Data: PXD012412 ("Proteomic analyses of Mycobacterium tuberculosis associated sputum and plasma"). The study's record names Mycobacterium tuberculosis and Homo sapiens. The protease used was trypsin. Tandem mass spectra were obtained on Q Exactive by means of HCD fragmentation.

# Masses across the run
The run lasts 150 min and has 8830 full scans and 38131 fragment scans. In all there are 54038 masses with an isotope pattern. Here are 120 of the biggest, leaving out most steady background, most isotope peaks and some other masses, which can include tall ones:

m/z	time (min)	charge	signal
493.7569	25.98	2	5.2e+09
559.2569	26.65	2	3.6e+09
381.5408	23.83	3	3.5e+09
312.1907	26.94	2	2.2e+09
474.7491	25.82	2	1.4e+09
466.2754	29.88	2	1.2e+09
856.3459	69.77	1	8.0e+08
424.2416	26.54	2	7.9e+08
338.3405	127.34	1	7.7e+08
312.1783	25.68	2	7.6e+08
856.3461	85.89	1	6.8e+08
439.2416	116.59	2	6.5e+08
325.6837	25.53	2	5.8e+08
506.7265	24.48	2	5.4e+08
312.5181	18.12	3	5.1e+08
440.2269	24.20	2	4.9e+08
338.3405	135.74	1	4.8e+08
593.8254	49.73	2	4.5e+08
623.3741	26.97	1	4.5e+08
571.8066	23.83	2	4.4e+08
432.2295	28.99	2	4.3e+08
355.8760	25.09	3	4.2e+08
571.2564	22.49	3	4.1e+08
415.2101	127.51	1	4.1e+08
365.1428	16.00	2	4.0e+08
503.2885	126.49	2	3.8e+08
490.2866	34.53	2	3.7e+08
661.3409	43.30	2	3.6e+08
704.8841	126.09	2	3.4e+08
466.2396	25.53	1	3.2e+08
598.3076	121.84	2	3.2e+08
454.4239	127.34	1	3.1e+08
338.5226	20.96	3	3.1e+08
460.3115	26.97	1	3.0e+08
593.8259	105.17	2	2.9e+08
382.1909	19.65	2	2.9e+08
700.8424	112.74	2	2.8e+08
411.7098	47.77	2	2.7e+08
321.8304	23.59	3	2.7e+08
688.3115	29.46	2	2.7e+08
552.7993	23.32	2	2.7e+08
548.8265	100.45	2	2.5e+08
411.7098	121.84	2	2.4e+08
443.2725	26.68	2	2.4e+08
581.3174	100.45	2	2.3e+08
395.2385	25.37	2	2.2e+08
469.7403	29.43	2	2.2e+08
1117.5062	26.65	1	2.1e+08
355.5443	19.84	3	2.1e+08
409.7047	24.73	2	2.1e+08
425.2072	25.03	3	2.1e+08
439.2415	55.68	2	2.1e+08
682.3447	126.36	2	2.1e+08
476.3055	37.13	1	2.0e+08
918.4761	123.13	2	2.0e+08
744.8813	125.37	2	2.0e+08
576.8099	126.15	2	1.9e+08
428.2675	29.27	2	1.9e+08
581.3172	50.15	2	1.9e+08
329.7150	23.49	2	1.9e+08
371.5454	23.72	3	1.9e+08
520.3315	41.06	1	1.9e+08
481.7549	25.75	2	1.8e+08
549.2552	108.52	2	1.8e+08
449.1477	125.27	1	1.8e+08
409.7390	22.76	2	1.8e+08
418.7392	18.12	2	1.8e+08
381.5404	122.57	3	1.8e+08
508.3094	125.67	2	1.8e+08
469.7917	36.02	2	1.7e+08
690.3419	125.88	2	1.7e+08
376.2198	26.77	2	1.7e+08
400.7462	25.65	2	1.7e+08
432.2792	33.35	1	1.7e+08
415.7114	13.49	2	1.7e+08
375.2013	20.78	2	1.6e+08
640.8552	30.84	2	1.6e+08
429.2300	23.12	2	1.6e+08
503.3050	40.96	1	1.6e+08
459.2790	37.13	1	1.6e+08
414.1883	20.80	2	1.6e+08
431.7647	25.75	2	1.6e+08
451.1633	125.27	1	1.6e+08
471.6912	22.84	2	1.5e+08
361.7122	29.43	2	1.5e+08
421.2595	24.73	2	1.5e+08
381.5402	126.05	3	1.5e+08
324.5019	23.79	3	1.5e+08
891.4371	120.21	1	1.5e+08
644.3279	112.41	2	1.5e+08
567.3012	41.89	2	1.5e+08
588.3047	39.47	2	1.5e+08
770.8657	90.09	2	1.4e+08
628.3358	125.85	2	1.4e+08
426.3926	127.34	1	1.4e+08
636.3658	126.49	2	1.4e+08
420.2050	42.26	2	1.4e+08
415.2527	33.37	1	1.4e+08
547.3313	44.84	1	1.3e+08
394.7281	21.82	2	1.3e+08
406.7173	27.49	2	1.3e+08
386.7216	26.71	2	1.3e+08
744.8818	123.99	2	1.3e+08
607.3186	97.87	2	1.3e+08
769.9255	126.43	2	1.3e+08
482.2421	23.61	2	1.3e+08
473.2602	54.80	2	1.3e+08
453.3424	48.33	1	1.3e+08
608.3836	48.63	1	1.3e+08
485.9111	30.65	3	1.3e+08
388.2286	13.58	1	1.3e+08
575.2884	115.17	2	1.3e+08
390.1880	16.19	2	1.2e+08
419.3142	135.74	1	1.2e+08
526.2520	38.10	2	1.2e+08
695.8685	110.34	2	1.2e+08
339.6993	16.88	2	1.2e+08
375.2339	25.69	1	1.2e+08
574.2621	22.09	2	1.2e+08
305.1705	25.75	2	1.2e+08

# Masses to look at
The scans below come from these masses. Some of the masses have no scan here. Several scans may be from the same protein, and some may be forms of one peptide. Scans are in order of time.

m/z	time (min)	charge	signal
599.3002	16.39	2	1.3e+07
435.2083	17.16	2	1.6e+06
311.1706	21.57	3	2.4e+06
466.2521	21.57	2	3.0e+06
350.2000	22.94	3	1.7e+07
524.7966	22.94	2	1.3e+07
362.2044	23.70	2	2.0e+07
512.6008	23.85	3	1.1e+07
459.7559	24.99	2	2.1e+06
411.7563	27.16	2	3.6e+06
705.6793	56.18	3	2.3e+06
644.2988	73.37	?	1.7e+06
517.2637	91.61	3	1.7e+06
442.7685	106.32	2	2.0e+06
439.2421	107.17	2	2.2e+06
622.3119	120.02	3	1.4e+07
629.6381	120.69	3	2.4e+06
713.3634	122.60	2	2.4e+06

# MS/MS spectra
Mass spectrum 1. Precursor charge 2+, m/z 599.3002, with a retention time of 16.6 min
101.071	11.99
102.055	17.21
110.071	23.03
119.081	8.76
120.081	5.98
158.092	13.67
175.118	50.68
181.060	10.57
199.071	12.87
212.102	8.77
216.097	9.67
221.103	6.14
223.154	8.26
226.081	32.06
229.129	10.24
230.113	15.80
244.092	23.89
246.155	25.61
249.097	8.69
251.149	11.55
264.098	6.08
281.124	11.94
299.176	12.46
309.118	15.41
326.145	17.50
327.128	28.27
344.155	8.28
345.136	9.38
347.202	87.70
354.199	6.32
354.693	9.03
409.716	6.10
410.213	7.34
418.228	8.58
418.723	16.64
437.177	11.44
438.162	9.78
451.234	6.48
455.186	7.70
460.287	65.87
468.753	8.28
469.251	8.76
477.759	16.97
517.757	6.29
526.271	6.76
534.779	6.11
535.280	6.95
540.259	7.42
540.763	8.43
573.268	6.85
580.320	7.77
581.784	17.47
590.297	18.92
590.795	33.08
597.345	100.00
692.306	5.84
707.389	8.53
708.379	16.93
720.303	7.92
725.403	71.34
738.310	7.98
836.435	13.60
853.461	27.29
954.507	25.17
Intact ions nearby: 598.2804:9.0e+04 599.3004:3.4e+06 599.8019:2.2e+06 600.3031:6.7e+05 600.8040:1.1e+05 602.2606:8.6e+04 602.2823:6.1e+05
First choice: ENTQQHITAR, 0.99
Peak annotations:
101.07 immonium Q
102.06 a(1)
110.07 immonium H
158.09 y(1)-17
175.12 y(1)
212.10 int(TQ-18)
216.10 a(2)
223.15 int(HI-28)
226.08 b(2)-18
229.13 y(2)-17
230.11 int(TQ)
244.09 b(2)
246.16 y(2)
251.15 int(HI)
299.18 y(5)(2+)
326.15 int(NTQ-18)
327.13 b(3)-18
344.16 int(NTQ)
345.14 b(3)
347.20 y(3)
354.20 y(6)-18(2+)
354.69 y(6)-17(2+)
418.23 y(7)-18(2+)
418.72 y(7)-17(2+)
455.19 b(4)-18
460.29 y(4)
468.75 y(8)-18(2+)
469.25 y(8)-18(2+) M+1
477.76 y(8)(2+)
526.27 y(9)-17(2+)
534.78 y(9)(2+)
535.28 y(9)(2+) M+1
580.32 y(5)-17
590.30 precursor-18(2+)
597.35 y(5)
707.39 y(6)-18
708.38 y(6)-17
720.30 b(6)-18
725.40 y(6)
738.31 b(6)
836.44 y(7)-17
853.46 y(7)
954.51 y(8)

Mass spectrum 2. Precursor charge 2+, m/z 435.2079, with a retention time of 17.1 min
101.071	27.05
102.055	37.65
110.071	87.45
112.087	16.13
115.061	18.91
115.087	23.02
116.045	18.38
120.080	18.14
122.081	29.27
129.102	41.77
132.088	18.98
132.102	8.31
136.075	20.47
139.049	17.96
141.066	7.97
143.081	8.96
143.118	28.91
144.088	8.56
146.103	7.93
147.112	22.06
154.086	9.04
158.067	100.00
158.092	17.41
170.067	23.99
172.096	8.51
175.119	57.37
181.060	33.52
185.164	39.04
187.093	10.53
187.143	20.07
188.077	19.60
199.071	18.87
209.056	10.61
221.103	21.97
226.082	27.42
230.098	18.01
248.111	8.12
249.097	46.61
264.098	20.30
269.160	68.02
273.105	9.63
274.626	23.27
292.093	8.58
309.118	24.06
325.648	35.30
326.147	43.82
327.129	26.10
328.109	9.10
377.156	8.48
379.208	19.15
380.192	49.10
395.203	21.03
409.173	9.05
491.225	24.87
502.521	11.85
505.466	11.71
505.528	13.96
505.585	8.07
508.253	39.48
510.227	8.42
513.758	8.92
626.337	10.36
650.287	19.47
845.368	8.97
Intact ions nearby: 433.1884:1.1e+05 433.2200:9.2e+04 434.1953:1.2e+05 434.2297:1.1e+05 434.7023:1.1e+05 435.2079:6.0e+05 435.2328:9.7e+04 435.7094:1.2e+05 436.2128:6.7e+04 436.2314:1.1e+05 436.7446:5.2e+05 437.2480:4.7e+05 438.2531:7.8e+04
Relative to scan 1, this peptide measures about 328.18 Da lighter. Shifted by that mass: scan 1's y(4) to 132.10 (y(1) here), y(5) to 269.16 (y(2) here), y(8) to 626.34 (y(5) here).
First choice: ENTQQHI, 0.90
Peak annotations:
101.07 immonium Q
102.06 a(1)
110.07 immonium H
132.10 y(1)
226.08 b(2)-18
269.16 y(2)
327.13 b(3)-18
328.11 b(3)-17
379.21 y(3)-18
380.19 y(3)-17
508.25 y(4)-17
626.34 y(5)

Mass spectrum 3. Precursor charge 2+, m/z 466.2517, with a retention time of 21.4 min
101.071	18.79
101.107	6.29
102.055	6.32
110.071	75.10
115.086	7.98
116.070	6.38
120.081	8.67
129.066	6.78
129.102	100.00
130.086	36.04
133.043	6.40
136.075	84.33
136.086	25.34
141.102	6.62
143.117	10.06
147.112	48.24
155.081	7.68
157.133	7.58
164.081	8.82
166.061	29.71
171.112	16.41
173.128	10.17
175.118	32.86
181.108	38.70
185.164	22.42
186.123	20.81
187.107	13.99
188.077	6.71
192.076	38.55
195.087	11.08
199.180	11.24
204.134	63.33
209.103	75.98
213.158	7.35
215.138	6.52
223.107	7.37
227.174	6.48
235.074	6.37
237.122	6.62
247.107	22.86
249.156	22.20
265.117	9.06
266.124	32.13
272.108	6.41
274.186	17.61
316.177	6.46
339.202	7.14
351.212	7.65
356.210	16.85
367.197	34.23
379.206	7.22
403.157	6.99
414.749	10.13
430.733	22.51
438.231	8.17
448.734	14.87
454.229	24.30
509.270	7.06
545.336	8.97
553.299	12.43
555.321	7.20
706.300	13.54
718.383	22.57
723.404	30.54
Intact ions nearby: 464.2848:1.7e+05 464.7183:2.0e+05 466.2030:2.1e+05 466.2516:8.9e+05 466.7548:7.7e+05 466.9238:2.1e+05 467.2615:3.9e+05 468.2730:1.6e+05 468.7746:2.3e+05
First choice: AHGIVSYGK, 0.99
Peak annotations:
101.11 immonium K
110.07 immonium H
129.10 y(1)-18
130.09 y(1)-17
136.08 immonium Y
143.12 int(GI-28)
147.11 y(1)
171.11 int(GI)
181.11 a(2)
185.16 int(IV-28)
186.12 y(2)-18
187.11 y(2)-17
195.09 int(HG)
204.13 y(2)
209.10 b(2)
213.16 int(IV)
266.12 b(3)
351.21 a(4)
367.20 y(3)
379.21 b(4)
430.73 y(8)(2+)
454.23 y(4)
553.30 y(5)
723.40 y(7)

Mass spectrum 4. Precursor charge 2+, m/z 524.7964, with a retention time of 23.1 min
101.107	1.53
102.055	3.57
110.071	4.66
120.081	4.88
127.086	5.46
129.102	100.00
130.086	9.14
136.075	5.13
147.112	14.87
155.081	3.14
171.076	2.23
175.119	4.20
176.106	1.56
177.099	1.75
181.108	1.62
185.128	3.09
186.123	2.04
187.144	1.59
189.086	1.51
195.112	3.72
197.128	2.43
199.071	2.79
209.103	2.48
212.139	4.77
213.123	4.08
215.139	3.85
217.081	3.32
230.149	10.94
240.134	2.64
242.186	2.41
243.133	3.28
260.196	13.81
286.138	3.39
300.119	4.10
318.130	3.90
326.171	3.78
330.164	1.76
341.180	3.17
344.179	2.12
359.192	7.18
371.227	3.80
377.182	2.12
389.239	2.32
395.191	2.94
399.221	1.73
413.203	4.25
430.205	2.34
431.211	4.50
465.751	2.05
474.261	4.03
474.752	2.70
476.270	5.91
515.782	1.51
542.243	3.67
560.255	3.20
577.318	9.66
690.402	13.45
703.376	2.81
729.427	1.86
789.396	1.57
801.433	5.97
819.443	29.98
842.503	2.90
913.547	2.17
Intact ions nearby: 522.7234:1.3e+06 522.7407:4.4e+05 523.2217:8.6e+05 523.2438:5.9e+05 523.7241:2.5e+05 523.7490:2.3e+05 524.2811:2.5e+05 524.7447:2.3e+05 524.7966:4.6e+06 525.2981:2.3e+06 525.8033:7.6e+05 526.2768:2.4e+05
First choice: TKELTSELK, 0.99
Peak annotations:
101.11 immonium K
102.06 immonium E
129.10 y(1)-18
130.09 y(1)-17
147.11 y(1)
212.14 b(2)-18
213.12 b(2)-17
230.15 b(2)
242.19 y(2)-18
260.20 y(2)
300.12 int(TSE-18)
318.13 int(TSE)
326.17 int(ELT-18)
330.16 int(SEL)
341.18 b(3)-18
344.18 int(ELT)
359.19 b(3)
371.23 y(3)-18
389.24 y(3)
431.21 int(ELTS)
476.27 y(4)
577.32 y(5)
690.40 y(6)
789.40 b(7)
801.43 y(7)-18
819.44 y(7)

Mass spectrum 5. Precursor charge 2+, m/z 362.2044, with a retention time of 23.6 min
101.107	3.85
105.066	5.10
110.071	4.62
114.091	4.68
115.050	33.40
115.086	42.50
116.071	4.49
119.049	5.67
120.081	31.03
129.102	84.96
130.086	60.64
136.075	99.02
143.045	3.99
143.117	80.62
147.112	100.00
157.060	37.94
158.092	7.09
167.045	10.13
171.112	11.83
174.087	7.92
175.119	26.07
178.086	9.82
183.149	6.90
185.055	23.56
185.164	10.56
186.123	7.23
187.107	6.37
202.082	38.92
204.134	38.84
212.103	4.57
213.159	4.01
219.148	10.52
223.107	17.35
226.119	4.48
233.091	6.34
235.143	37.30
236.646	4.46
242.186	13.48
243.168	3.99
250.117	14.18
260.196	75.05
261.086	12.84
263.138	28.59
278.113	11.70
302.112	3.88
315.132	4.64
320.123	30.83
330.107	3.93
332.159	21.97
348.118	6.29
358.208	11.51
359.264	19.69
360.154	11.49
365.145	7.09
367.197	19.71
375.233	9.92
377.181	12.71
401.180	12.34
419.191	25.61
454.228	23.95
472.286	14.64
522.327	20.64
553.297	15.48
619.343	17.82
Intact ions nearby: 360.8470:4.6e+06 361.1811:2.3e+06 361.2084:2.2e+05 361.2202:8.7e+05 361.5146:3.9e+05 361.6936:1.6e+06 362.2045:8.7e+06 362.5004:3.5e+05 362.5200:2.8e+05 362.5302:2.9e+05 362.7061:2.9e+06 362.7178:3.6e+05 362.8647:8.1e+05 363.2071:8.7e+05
Against scan 3, the neutral mass is about 208.09 Da lighter. The peaks in common include that scan's y(1), y(2), y(3), y(4) and y(5). Shifted by that mass: that scan's b(4) to 171.11 (b(2) here).
First choice: GIVSYGK, 0.98
Peak annotations:
101.11 immonium K
129.10 y(1)-18
130.09 y(1)-17
136.08 immonium Y
143.12 a(2)
147.11 y(1)
171.11 b(2)
186.12 y(2)-18
187.11 y(2)-17
204.13 y(2)
242.19 a(3)
367.20 y(3)
454.23 y(4)
553.30 y(5)

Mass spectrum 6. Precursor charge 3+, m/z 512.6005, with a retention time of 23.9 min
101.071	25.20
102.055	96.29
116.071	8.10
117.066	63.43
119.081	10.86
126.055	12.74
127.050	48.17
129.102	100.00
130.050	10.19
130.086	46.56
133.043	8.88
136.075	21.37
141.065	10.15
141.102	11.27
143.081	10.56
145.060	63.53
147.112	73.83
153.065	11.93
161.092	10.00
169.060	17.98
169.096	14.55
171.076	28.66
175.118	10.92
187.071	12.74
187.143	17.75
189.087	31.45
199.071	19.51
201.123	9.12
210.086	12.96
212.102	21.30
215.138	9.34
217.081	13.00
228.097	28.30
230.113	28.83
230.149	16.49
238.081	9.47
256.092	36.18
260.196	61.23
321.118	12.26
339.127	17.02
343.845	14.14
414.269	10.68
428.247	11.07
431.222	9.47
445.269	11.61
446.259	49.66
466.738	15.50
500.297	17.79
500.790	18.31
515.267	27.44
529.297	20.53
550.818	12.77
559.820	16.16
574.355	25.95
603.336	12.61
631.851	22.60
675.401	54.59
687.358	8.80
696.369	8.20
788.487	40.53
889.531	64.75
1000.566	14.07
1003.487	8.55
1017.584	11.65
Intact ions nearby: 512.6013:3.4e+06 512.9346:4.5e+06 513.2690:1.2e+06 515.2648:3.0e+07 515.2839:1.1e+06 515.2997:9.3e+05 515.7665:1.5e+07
First choice: GSEGSTQTLTKGELK, 0.99
Peak annotations:
101.07 immonium Q
102.06 immonium E
117.07 a(2)
127.05 b(2)-18
129.10 y(1)-18
130.09 y(1)-17
145.06 b(2)
147.11 y(1)
161.09 int(ST-28)
169.06 int(EG-18)
171.08 int(ST-18)
187.07 int(EG)
187.14 int(TL-28)
189.09 int(ST)
199.07 int(SE-18)
212.10 int(TQ-18)
215.14 int(TL)
217.08 int(SE)
230.11 int(TQ)
230.15 int(TK)
256.09 b(3)-18
260.20 y(2)
428.25 y(4)-18
445.27 y(8)(2+)
446.26 y(4)
500.30 y(9)-18(2+)
500.79 y(9)-17(2+)
550.82 y(10)-18(2+)
559.82 y(10)(2+)
574.36 y(5)
603.34 y(11)(2+)
631.85 y(12)(2+)
675.40 y(6)
687.36 y(13)-18(2+)
696.37 y(13)(2+)
788.49 y(7)
889.53 y(8)
1000.57 y(9)-17
1017.58 y(9)

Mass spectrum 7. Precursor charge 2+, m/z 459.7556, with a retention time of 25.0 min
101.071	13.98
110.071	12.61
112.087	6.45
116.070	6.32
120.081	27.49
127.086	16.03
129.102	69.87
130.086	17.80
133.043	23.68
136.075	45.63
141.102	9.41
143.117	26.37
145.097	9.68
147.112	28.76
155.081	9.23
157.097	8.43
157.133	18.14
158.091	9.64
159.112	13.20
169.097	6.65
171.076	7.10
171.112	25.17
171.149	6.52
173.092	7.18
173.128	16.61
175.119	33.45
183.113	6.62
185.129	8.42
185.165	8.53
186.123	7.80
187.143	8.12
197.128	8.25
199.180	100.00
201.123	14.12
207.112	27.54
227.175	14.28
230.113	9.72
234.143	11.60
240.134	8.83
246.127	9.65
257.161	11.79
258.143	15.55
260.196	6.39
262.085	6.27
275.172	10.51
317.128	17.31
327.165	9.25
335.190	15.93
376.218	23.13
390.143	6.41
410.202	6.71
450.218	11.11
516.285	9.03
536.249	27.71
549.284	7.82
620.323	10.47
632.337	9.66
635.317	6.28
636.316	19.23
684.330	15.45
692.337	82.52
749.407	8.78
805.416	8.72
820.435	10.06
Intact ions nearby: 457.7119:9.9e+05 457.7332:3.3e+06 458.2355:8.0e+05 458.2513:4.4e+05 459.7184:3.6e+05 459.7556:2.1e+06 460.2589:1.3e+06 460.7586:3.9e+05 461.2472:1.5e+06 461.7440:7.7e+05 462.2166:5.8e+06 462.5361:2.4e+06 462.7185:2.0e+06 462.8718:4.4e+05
First choice: LIGVC(cam)TQK, 0.99
Peak annotations:
101.07 immonium Q
129.10 y(1)-18
130.09 y(1)-17
133.04 immonium C(cam)
147.11 y(1)
199.18 a(2)
227.18 b(2)
257.16 y(2)-18
258.14 y(2)-17
275.17 y(2)
317.13 int(GVC(cam))
376.22 y(3)
390.14 int(C(cam)TQ)
536.25 y(4)
635.32 y(5)
692.34 y(6)
805.42 y(7)

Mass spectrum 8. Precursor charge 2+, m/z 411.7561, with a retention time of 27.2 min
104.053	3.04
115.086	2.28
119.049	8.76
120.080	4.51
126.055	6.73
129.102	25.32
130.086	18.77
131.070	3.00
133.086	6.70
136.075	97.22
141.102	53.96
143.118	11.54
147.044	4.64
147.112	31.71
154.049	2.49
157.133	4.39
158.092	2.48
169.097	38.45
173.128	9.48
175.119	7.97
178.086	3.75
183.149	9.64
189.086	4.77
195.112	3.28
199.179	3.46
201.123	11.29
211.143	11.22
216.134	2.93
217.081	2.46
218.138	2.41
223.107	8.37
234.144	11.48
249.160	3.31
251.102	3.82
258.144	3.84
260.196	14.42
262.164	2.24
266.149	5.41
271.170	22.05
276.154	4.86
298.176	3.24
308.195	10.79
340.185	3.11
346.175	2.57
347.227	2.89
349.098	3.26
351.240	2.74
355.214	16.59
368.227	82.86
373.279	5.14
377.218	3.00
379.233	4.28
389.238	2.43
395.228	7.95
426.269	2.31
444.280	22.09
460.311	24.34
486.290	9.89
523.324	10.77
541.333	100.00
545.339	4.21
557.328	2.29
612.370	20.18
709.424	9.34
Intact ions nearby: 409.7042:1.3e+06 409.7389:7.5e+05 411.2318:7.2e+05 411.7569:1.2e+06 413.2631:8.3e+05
First choice: IPAPPLSK, 0.99
Peak annotations:
129.10 y(1)-18
130.09 y(1)-17
147.11 y(1)
183.15 a(2)
211.14 b(2)
216.13 y(2)-18
234.14 y(2)
262.16 y(5)-18(2+)
266.15 int(PAP)
271.17 y(5)(2+)
298.18 y(6)-17(2+)
308.20 int(PPL)
347.23 y(3)
351.24 a(4)
355.21 y(7)(2+)
379.23 b(4)
395.23 int(PPLS)
426.27 y(4)-18
444.28 y(4)
523.32 y(5)-18
541.33 y(5)
612.37 y(6)
709.42 y(7)

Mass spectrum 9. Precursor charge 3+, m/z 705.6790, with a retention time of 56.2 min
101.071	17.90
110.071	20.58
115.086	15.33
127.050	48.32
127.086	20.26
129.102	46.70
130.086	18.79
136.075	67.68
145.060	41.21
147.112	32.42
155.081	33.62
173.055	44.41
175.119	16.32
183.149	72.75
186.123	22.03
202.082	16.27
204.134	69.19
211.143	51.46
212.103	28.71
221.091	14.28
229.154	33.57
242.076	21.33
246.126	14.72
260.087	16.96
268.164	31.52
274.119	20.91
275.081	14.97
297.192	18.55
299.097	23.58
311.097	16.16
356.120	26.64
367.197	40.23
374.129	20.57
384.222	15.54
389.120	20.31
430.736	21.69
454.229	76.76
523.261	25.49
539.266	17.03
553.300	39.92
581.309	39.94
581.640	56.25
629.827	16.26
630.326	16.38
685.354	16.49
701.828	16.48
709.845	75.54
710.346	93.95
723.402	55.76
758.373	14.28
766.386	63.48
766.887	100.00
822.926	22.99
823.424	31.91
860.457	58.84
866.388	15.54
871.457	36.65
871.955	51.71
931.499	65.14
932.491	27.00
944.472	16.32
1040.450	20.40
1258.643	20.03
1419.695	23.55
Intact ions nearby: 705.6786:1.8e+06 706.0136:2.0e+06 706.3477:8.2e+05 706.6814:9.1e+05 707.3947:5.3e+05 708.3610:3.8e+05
Relative to scan 3, the neutral mass is about 1183.53 Da heavier. Shared peaks include scan 3's y(1), y(2), y(3), y(4), y(5), y(7) and y(8)(2+).
First choice: GDSGGPLLC(cam)NNVAHGIVSYGK, 0.99
Peak annotations:
110.07 immonium H
127.09 int(GP-28)
129.10 y(1)-18
130.09 y(1)-17
136.08 immonium Y
145.06 a(2)
147.11 y(1)
155.08 int(GP)
173.06 b(2)
183.15 int(PL-28)
186.12 y(2)-18
202.08 int(SGG)
204.13 y(2)
211.14 int(PL)
212.10 int(GGP)
221.09 int(YG)
242.08 b(3)-18
246.13 int(LC(cam)-28)
260.09 b(3)
268.16 int(GPL)
274.12 int(LC(cam))
275.08 int(C(cam)N)
299.10 b(4)-18
356.12 b(5)-18
367.20 y(3)
374.13 b(5)
389.12 int(C(cam)NN)
430.74 y(8)(2+)
454.23 y(4)
553.30 y(5)
629.83 y(12)(2+)
630.33 y(12)(2+) M+1
709.85 y(13)(2+)
710.35 y(13)(2+) M+1
723.40 y(7)
766.39 y(14)(2+)
766.89 y(14)(2+) M+1
822.93 y(15)(2+)
823.42 y(15)(2+) M+1
860.46 y(8)
871.46 y(16)(2+)
871.96 y(16)(2+) M+1
931.50 y(9)
1258.64 y(12)

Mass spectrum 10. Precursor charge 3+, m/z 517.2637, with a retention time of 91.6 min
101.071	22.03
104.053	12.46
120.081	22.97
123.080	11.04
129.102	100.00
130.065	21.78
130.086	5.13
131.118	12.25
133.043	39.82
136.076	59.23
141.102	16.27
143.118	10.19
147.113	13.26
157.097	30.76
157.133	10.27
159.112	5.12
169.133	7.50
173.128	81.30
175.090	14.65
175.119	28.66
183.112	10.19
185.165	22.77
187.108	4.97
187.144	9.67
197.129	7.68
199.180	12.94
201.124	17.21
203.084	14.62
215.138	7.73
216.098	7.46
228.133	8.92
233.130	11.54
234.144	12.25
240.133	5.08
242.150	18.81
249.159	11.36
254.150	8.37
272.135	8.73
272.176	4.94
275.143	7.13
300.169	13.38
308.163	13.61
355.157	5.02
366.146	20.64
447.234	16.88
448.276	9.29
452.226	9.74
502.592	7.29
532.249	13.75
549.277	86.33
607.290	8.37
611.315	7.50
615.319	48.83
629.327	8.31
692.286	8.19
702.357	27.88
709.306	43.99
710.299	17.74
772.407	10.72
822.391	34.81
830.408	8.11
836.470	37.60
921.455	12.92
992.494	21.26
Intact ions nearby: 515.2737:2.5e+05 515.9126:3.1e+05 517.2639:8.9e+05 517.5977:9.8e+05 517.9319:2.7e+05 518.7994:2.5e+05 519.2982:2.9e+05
First choice: MAYLQIQSPAGQSR, 0.99
Peak annotations:
101.07 immonium Q
104.05 immonium M
136.08 immonium Y
175.09 a(2)
175.12 y(1)
203.08 b(2)
308.16 y(6)(2+)
366.15 b(3)
447.23 y(4)
607.29 b(5)
615.32 y(6)
702.36 y(7)
830.41 y(8)

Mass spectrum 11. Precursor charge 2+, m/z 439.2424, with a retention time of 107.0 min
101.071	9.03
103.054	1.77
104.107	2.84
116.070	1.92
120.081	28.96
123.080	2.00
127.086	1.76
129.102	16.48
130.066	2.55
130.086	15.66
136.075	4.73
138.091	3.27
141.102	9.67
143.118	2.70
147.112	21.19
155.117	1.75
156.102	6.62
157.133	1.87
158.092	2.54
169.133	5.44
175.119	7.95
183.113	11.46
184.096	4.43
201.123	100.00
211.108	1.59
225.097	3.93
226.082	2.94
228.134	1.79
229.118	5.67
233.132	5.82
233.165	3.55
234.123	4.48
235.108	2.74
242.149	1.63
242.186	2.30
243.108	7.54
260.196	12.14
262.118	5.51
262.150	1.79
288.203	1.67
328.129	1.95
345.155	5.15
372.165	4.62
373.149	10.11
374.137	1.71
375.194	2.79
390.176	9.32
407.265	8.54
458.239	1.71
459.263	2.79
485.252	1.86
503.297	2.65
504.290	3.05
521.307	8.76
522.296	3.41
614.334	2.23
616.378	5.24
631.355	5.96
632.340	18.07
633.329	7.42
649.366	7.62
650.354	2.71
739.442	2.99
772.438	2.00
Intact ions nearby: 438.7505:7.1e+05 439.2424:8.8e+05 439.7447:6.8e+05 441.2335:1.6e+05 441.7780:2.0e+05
First choice: DLQNFLK, 0.90
Peak annotations:
101.07 immonium Q
120.08 immonium F
129.10 y(1)-18
130.09 y(1)-17
147.11 y(1)
201.12 a(2)
211.11 b(2)-18
229.12 b(2)
234.12 int(NF-28)
242.15 int(LQ)
242.19 y(2)-18
243.11 int(QN)
260.20 y(2)
262.12 int(NF)
390.18 int(QNF)
407.27 y(3)
503.30 y(4)-18
521.31 y(4)
632.34 y(5)-17
649.37 y(5)

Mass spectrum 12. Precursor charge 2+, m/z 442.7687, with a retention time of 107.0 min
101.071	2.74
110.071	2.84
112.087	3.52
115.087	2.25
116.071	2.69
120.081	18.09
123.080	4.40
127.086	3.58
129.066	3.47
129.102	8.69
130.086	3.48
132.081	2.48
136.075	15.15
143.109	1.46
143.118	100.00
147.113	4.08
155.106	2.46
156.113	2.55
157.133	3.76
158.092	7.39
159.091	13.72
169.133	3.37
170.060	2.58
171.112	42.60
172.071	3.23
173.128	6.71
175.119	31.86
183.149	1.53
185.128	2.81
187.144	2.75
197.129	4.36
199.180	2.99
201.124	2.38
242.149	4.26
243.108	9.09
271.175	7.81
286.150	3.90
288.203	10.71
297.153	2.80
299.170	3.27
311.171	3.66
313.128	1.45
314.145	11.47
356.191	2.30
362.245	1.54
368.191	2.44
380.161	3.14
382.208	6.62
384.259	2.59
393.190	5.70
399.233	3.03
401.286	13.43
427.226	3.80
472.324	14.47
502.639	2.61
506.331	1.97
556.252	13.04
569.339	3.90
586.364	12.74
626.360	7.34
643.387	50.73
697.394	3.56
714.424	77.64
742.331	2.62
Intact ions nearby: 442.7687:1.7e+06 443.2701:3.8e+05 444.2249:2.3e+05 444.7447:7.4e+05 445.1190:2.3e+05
First choice: GLAGNAILR, 0.99
Peak annotations:
101.07 int(AG-28)
112.09 immonium R-17
129.07 int(AG)
143.12 a(2)
157.13 int(LA-28)
158.09 y(1)-17
171.11 b(2)
172.07 int(GN)
175.12 y(1)
185.13 int(LA)
242.15 b(3)
243.11 int(AGN)
271.18 y(2)-17
288.20 y(2)
299.17 b(4)
314.15 int(AGNA)
356.19 int(LAGN)
384.26 y(3)-17
401.29 y(3)
472.32 y(4)
569.34 y(5)-17
586.36 y(5)
626.36 y(6)-17
643.39 y(6)
697.39 y(7)-17
714.42 y(7)

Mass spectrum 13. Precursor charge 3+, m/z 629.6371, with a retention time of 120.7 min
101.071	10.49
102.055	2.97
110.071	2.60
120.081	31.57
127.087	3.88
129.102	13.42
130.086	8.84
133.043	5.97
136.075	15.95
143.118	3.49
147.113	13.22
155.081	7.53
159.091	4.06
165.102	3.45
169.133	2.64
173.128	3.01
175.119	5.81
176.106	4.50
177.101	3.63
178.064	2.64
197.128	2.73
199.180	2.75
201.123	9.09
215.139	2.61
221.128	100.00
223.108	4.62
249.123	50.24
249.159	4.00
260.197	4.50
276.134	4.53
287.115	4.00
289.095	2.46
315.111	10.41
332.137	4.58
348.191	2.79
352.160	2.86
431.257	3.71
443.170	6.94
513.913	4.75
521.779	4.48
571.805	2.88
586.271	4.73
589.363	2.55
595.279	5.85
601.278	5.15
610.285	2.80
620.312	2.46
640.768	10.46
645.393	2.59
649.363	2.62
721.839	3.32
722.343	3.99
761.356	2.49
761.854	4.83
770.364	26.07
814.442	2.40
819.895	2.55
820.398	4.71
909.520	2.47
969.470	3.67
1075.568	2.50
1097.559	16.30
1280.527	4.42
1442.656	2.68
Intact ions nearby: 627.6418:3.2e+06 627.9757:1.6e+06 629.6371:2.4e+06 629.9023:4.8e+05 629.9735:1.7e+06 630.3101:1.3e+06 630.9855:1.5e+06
First choice: TFVPGC(cam)QPGEFTLGNIK + a sodium ion in place of a proton (+21.982 Da) (site open), 0.90
Peak annotations:
101.07 immonium Q
120.08 immonium F
127.09 int(PG-28)
129.10 y(1)-18
130.09 y(1)-17
133.04 immonium C(cam)
147.11 y(1)
155.08 int(PG)
169.13 int(VP-28)
197.13 int(VP)
215.14 int(TL)
221.13 a(2)
249.12 b(2)
260.20 y(2)
289.10 int(C(cam)Q)
315.11 int(PGC(cam))
348.19 b(3)
431.26 y(4)
443.17 int(PGC(cam)Q)
513.91 y(14)(3+)
645.39 y(6)
721.84 y(13)(2+)
722.34 y(13)(2+) M+1
761.36 y(14)-18(2+)
761.85 y(14)-17(2+)
770.36 y(14)(2+)
819.90 y(15)(2+)
820.40 y(15)(2+) M+1
1097.56 y(10)
1442.66 y(13)

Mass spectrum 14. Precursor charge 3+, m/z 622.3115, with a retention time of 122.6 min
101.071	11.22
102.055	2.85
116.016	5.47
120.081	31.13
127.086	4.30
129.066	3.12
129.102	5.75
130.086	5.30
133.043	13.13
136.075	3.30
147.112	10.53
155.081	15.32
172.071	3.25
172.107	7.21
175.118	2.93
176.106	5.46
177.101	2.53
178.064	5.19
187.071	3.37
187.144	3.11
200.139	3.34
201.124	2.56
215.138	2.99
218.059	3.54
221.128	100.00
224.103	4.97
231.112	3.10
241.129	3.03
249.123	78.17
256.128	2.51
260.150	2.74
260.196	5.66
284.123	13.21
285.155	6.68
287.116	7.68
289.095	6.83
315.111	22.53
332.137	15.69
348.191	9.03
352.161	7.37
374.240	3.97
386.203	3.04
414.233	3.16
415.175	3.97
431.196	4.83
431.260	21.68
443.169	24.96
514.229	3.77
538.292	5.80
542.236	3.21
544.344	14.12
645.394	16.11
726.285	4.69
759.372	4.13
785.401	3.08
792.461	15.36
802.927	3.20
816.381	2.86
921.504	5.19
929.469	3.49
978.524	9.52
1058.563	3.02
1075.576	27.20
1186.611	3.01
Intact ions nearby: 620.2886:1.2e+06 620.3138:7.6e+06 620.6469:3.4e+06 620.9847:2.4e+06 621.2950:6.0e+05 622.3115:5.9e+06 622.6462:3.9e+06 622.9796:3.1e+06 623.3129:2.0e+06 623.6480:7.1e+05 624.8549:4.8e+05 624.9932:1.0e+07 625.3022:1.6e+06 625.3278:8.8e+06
Against scan 13, the neutral mass is about 21.98 Da lighter. Shared peaks include scan 13's b(2), b(3), y(1), y(2), y(4) and y(6). Shifted by that mass, divided by the ion's charge: scan 13's y(10) to 1075.58, y(14)(2+) to 759.37.
First choice: TFVPGC(cam)QPGEFTLGNIK, 0.99
Peak annotations:
101.07 immonium Q
102.06 immonium E
120.08 immonium F
127.09 int(PG-28)
129.10 y(1)-18
130.09 y(1)-17
133.04 immonium C(cam)
147.11 y(1)
155.08 int(PG)
172.07 int(GN)
187.07 int(GE)
187.14 int(TL-28)
215.14 int(TL)
218.06 int(GC(cam))
221.13 a(2)
231.11 b(2)-18
249.12 b(2)
260.20 y(2)
284.12 int(PGE)
285.16 int(LGN)
289.10 int(C(cam)Q)
315.11 int(PGC(cam))
348.19 b(3)
374.24 y(3)
386.20 int(TLGN)
414.23 y(4)-17
431.26 y(4)
443.17 int(PGC(cam)Q)
538.29 y(10)(2+)
544.34 y(5)
645.39 y(6)
759.37 y(14)(2+)
792.46 y(7)
921.50 y(8)
978.52 y(9)
1075.58 y(10)
1186.61 y(11)-17

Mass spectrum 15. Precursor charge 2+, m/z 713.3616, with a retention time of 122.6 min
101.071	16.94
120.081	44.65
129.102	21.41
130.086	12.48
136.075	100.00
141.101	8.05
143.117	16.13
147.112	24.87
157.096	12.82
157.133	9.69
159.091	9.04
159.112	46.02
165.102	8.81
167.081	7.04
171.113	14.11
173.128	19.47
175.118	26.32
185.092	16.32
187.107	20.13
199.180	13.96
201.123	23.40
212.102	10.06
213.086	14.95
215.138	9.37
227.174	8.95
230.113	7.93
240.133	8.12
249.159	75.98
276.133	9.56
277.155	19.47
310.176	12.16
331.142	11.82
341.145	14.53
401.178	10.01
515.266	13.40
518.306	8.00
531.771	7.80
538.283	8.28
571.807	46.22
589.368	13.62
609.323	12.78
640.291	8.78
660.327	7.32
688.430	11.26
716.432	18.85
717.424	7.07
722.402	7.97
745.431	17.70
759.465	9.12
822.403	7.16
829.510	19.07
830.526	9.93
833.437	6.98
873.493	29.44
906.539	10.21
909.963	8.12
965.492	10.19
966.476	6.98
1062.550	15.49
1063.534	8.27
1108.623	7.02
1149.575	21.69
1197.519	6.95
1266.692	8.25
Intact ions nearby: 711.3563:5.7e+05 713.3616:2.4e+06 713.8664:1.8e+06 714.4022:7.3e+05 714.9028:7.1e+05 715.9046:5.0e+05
First choice: YISPDQLADLYK, 0.99
Peak annotations:
101.07 immonium Q
129.10 y(1)-18
130.09 y(1)-17
136.08 immonium Y
147.11 y(1)
249.16 a(2)
277.16 b(2)
310.18 y(2)
341.15 int(PDQ)
531.77 y(9)(2+)
538.28 y(4)
609.32 y(5)
640.29 int(PDQLAD)
722.40 y(6)
833.44 y(7)-17
965.49 y(8)
1062.55 y(9)
1149.58 y(10)

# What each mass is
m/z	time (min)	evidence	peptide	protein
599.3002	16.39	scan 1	ENTQQHITAR	CTSG
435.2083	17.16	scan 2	ENTQQHI	CTSG
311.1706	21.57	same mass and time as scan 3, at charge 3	AHGIVSYGK	CTSG
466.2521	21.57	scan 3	AHGIVSYGK	CTSG
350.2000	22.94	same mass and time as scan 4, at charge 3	TKELTSELK	LCN2
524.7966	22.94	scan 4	TKELTSELK	LCN2
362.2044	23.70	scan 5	GIVSYGK	CTSG
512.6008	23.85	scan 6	GSEGSTQTLTKGELK	S100P
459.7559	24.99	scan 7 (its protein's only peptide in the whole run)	LIGVC(cam)TQK	FES (rests on one peptide)
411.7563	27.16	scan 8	IPAPPLSK	LCN2
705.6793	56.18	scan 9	GDSGGPLLC(cam)NNVAHGIVSYGK	CTSG
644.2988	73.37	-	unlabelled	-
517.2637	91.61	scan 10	MAYLQIQSPAGQSR	CTSG
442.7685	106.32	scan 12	GLAGNAILR	LCN2
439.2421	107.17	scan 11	DLQNFLK	S100A9
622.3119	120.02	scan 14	TFVPGC(cam)QPGEFTLGNIK	LCN2
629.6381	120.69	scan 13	TFVPGC(cam)QPGEFTLGNIK and a sodium ion in place of a proton (+21.982 Da), position not fixed by the fragments	LCN2
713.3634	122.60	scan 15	YISPDQLADLYK	ENO1

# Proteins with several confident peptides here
- Scans 1, 2, 3, 5, 9 and 10: 6 peptides of Cathepsin G (CTSG, P08311). These scans cover residues 35-48, 83-92 and 199-219 of its 255 residues.
- Scans 4, 8, 12, 13 and 14: 4 peptides of Neutrophil gelatinase-associated lipocalin (LCN2, P80188). These scans cover residues 28-35, 55-63, 102-118 and 161-169 of its 198 residues.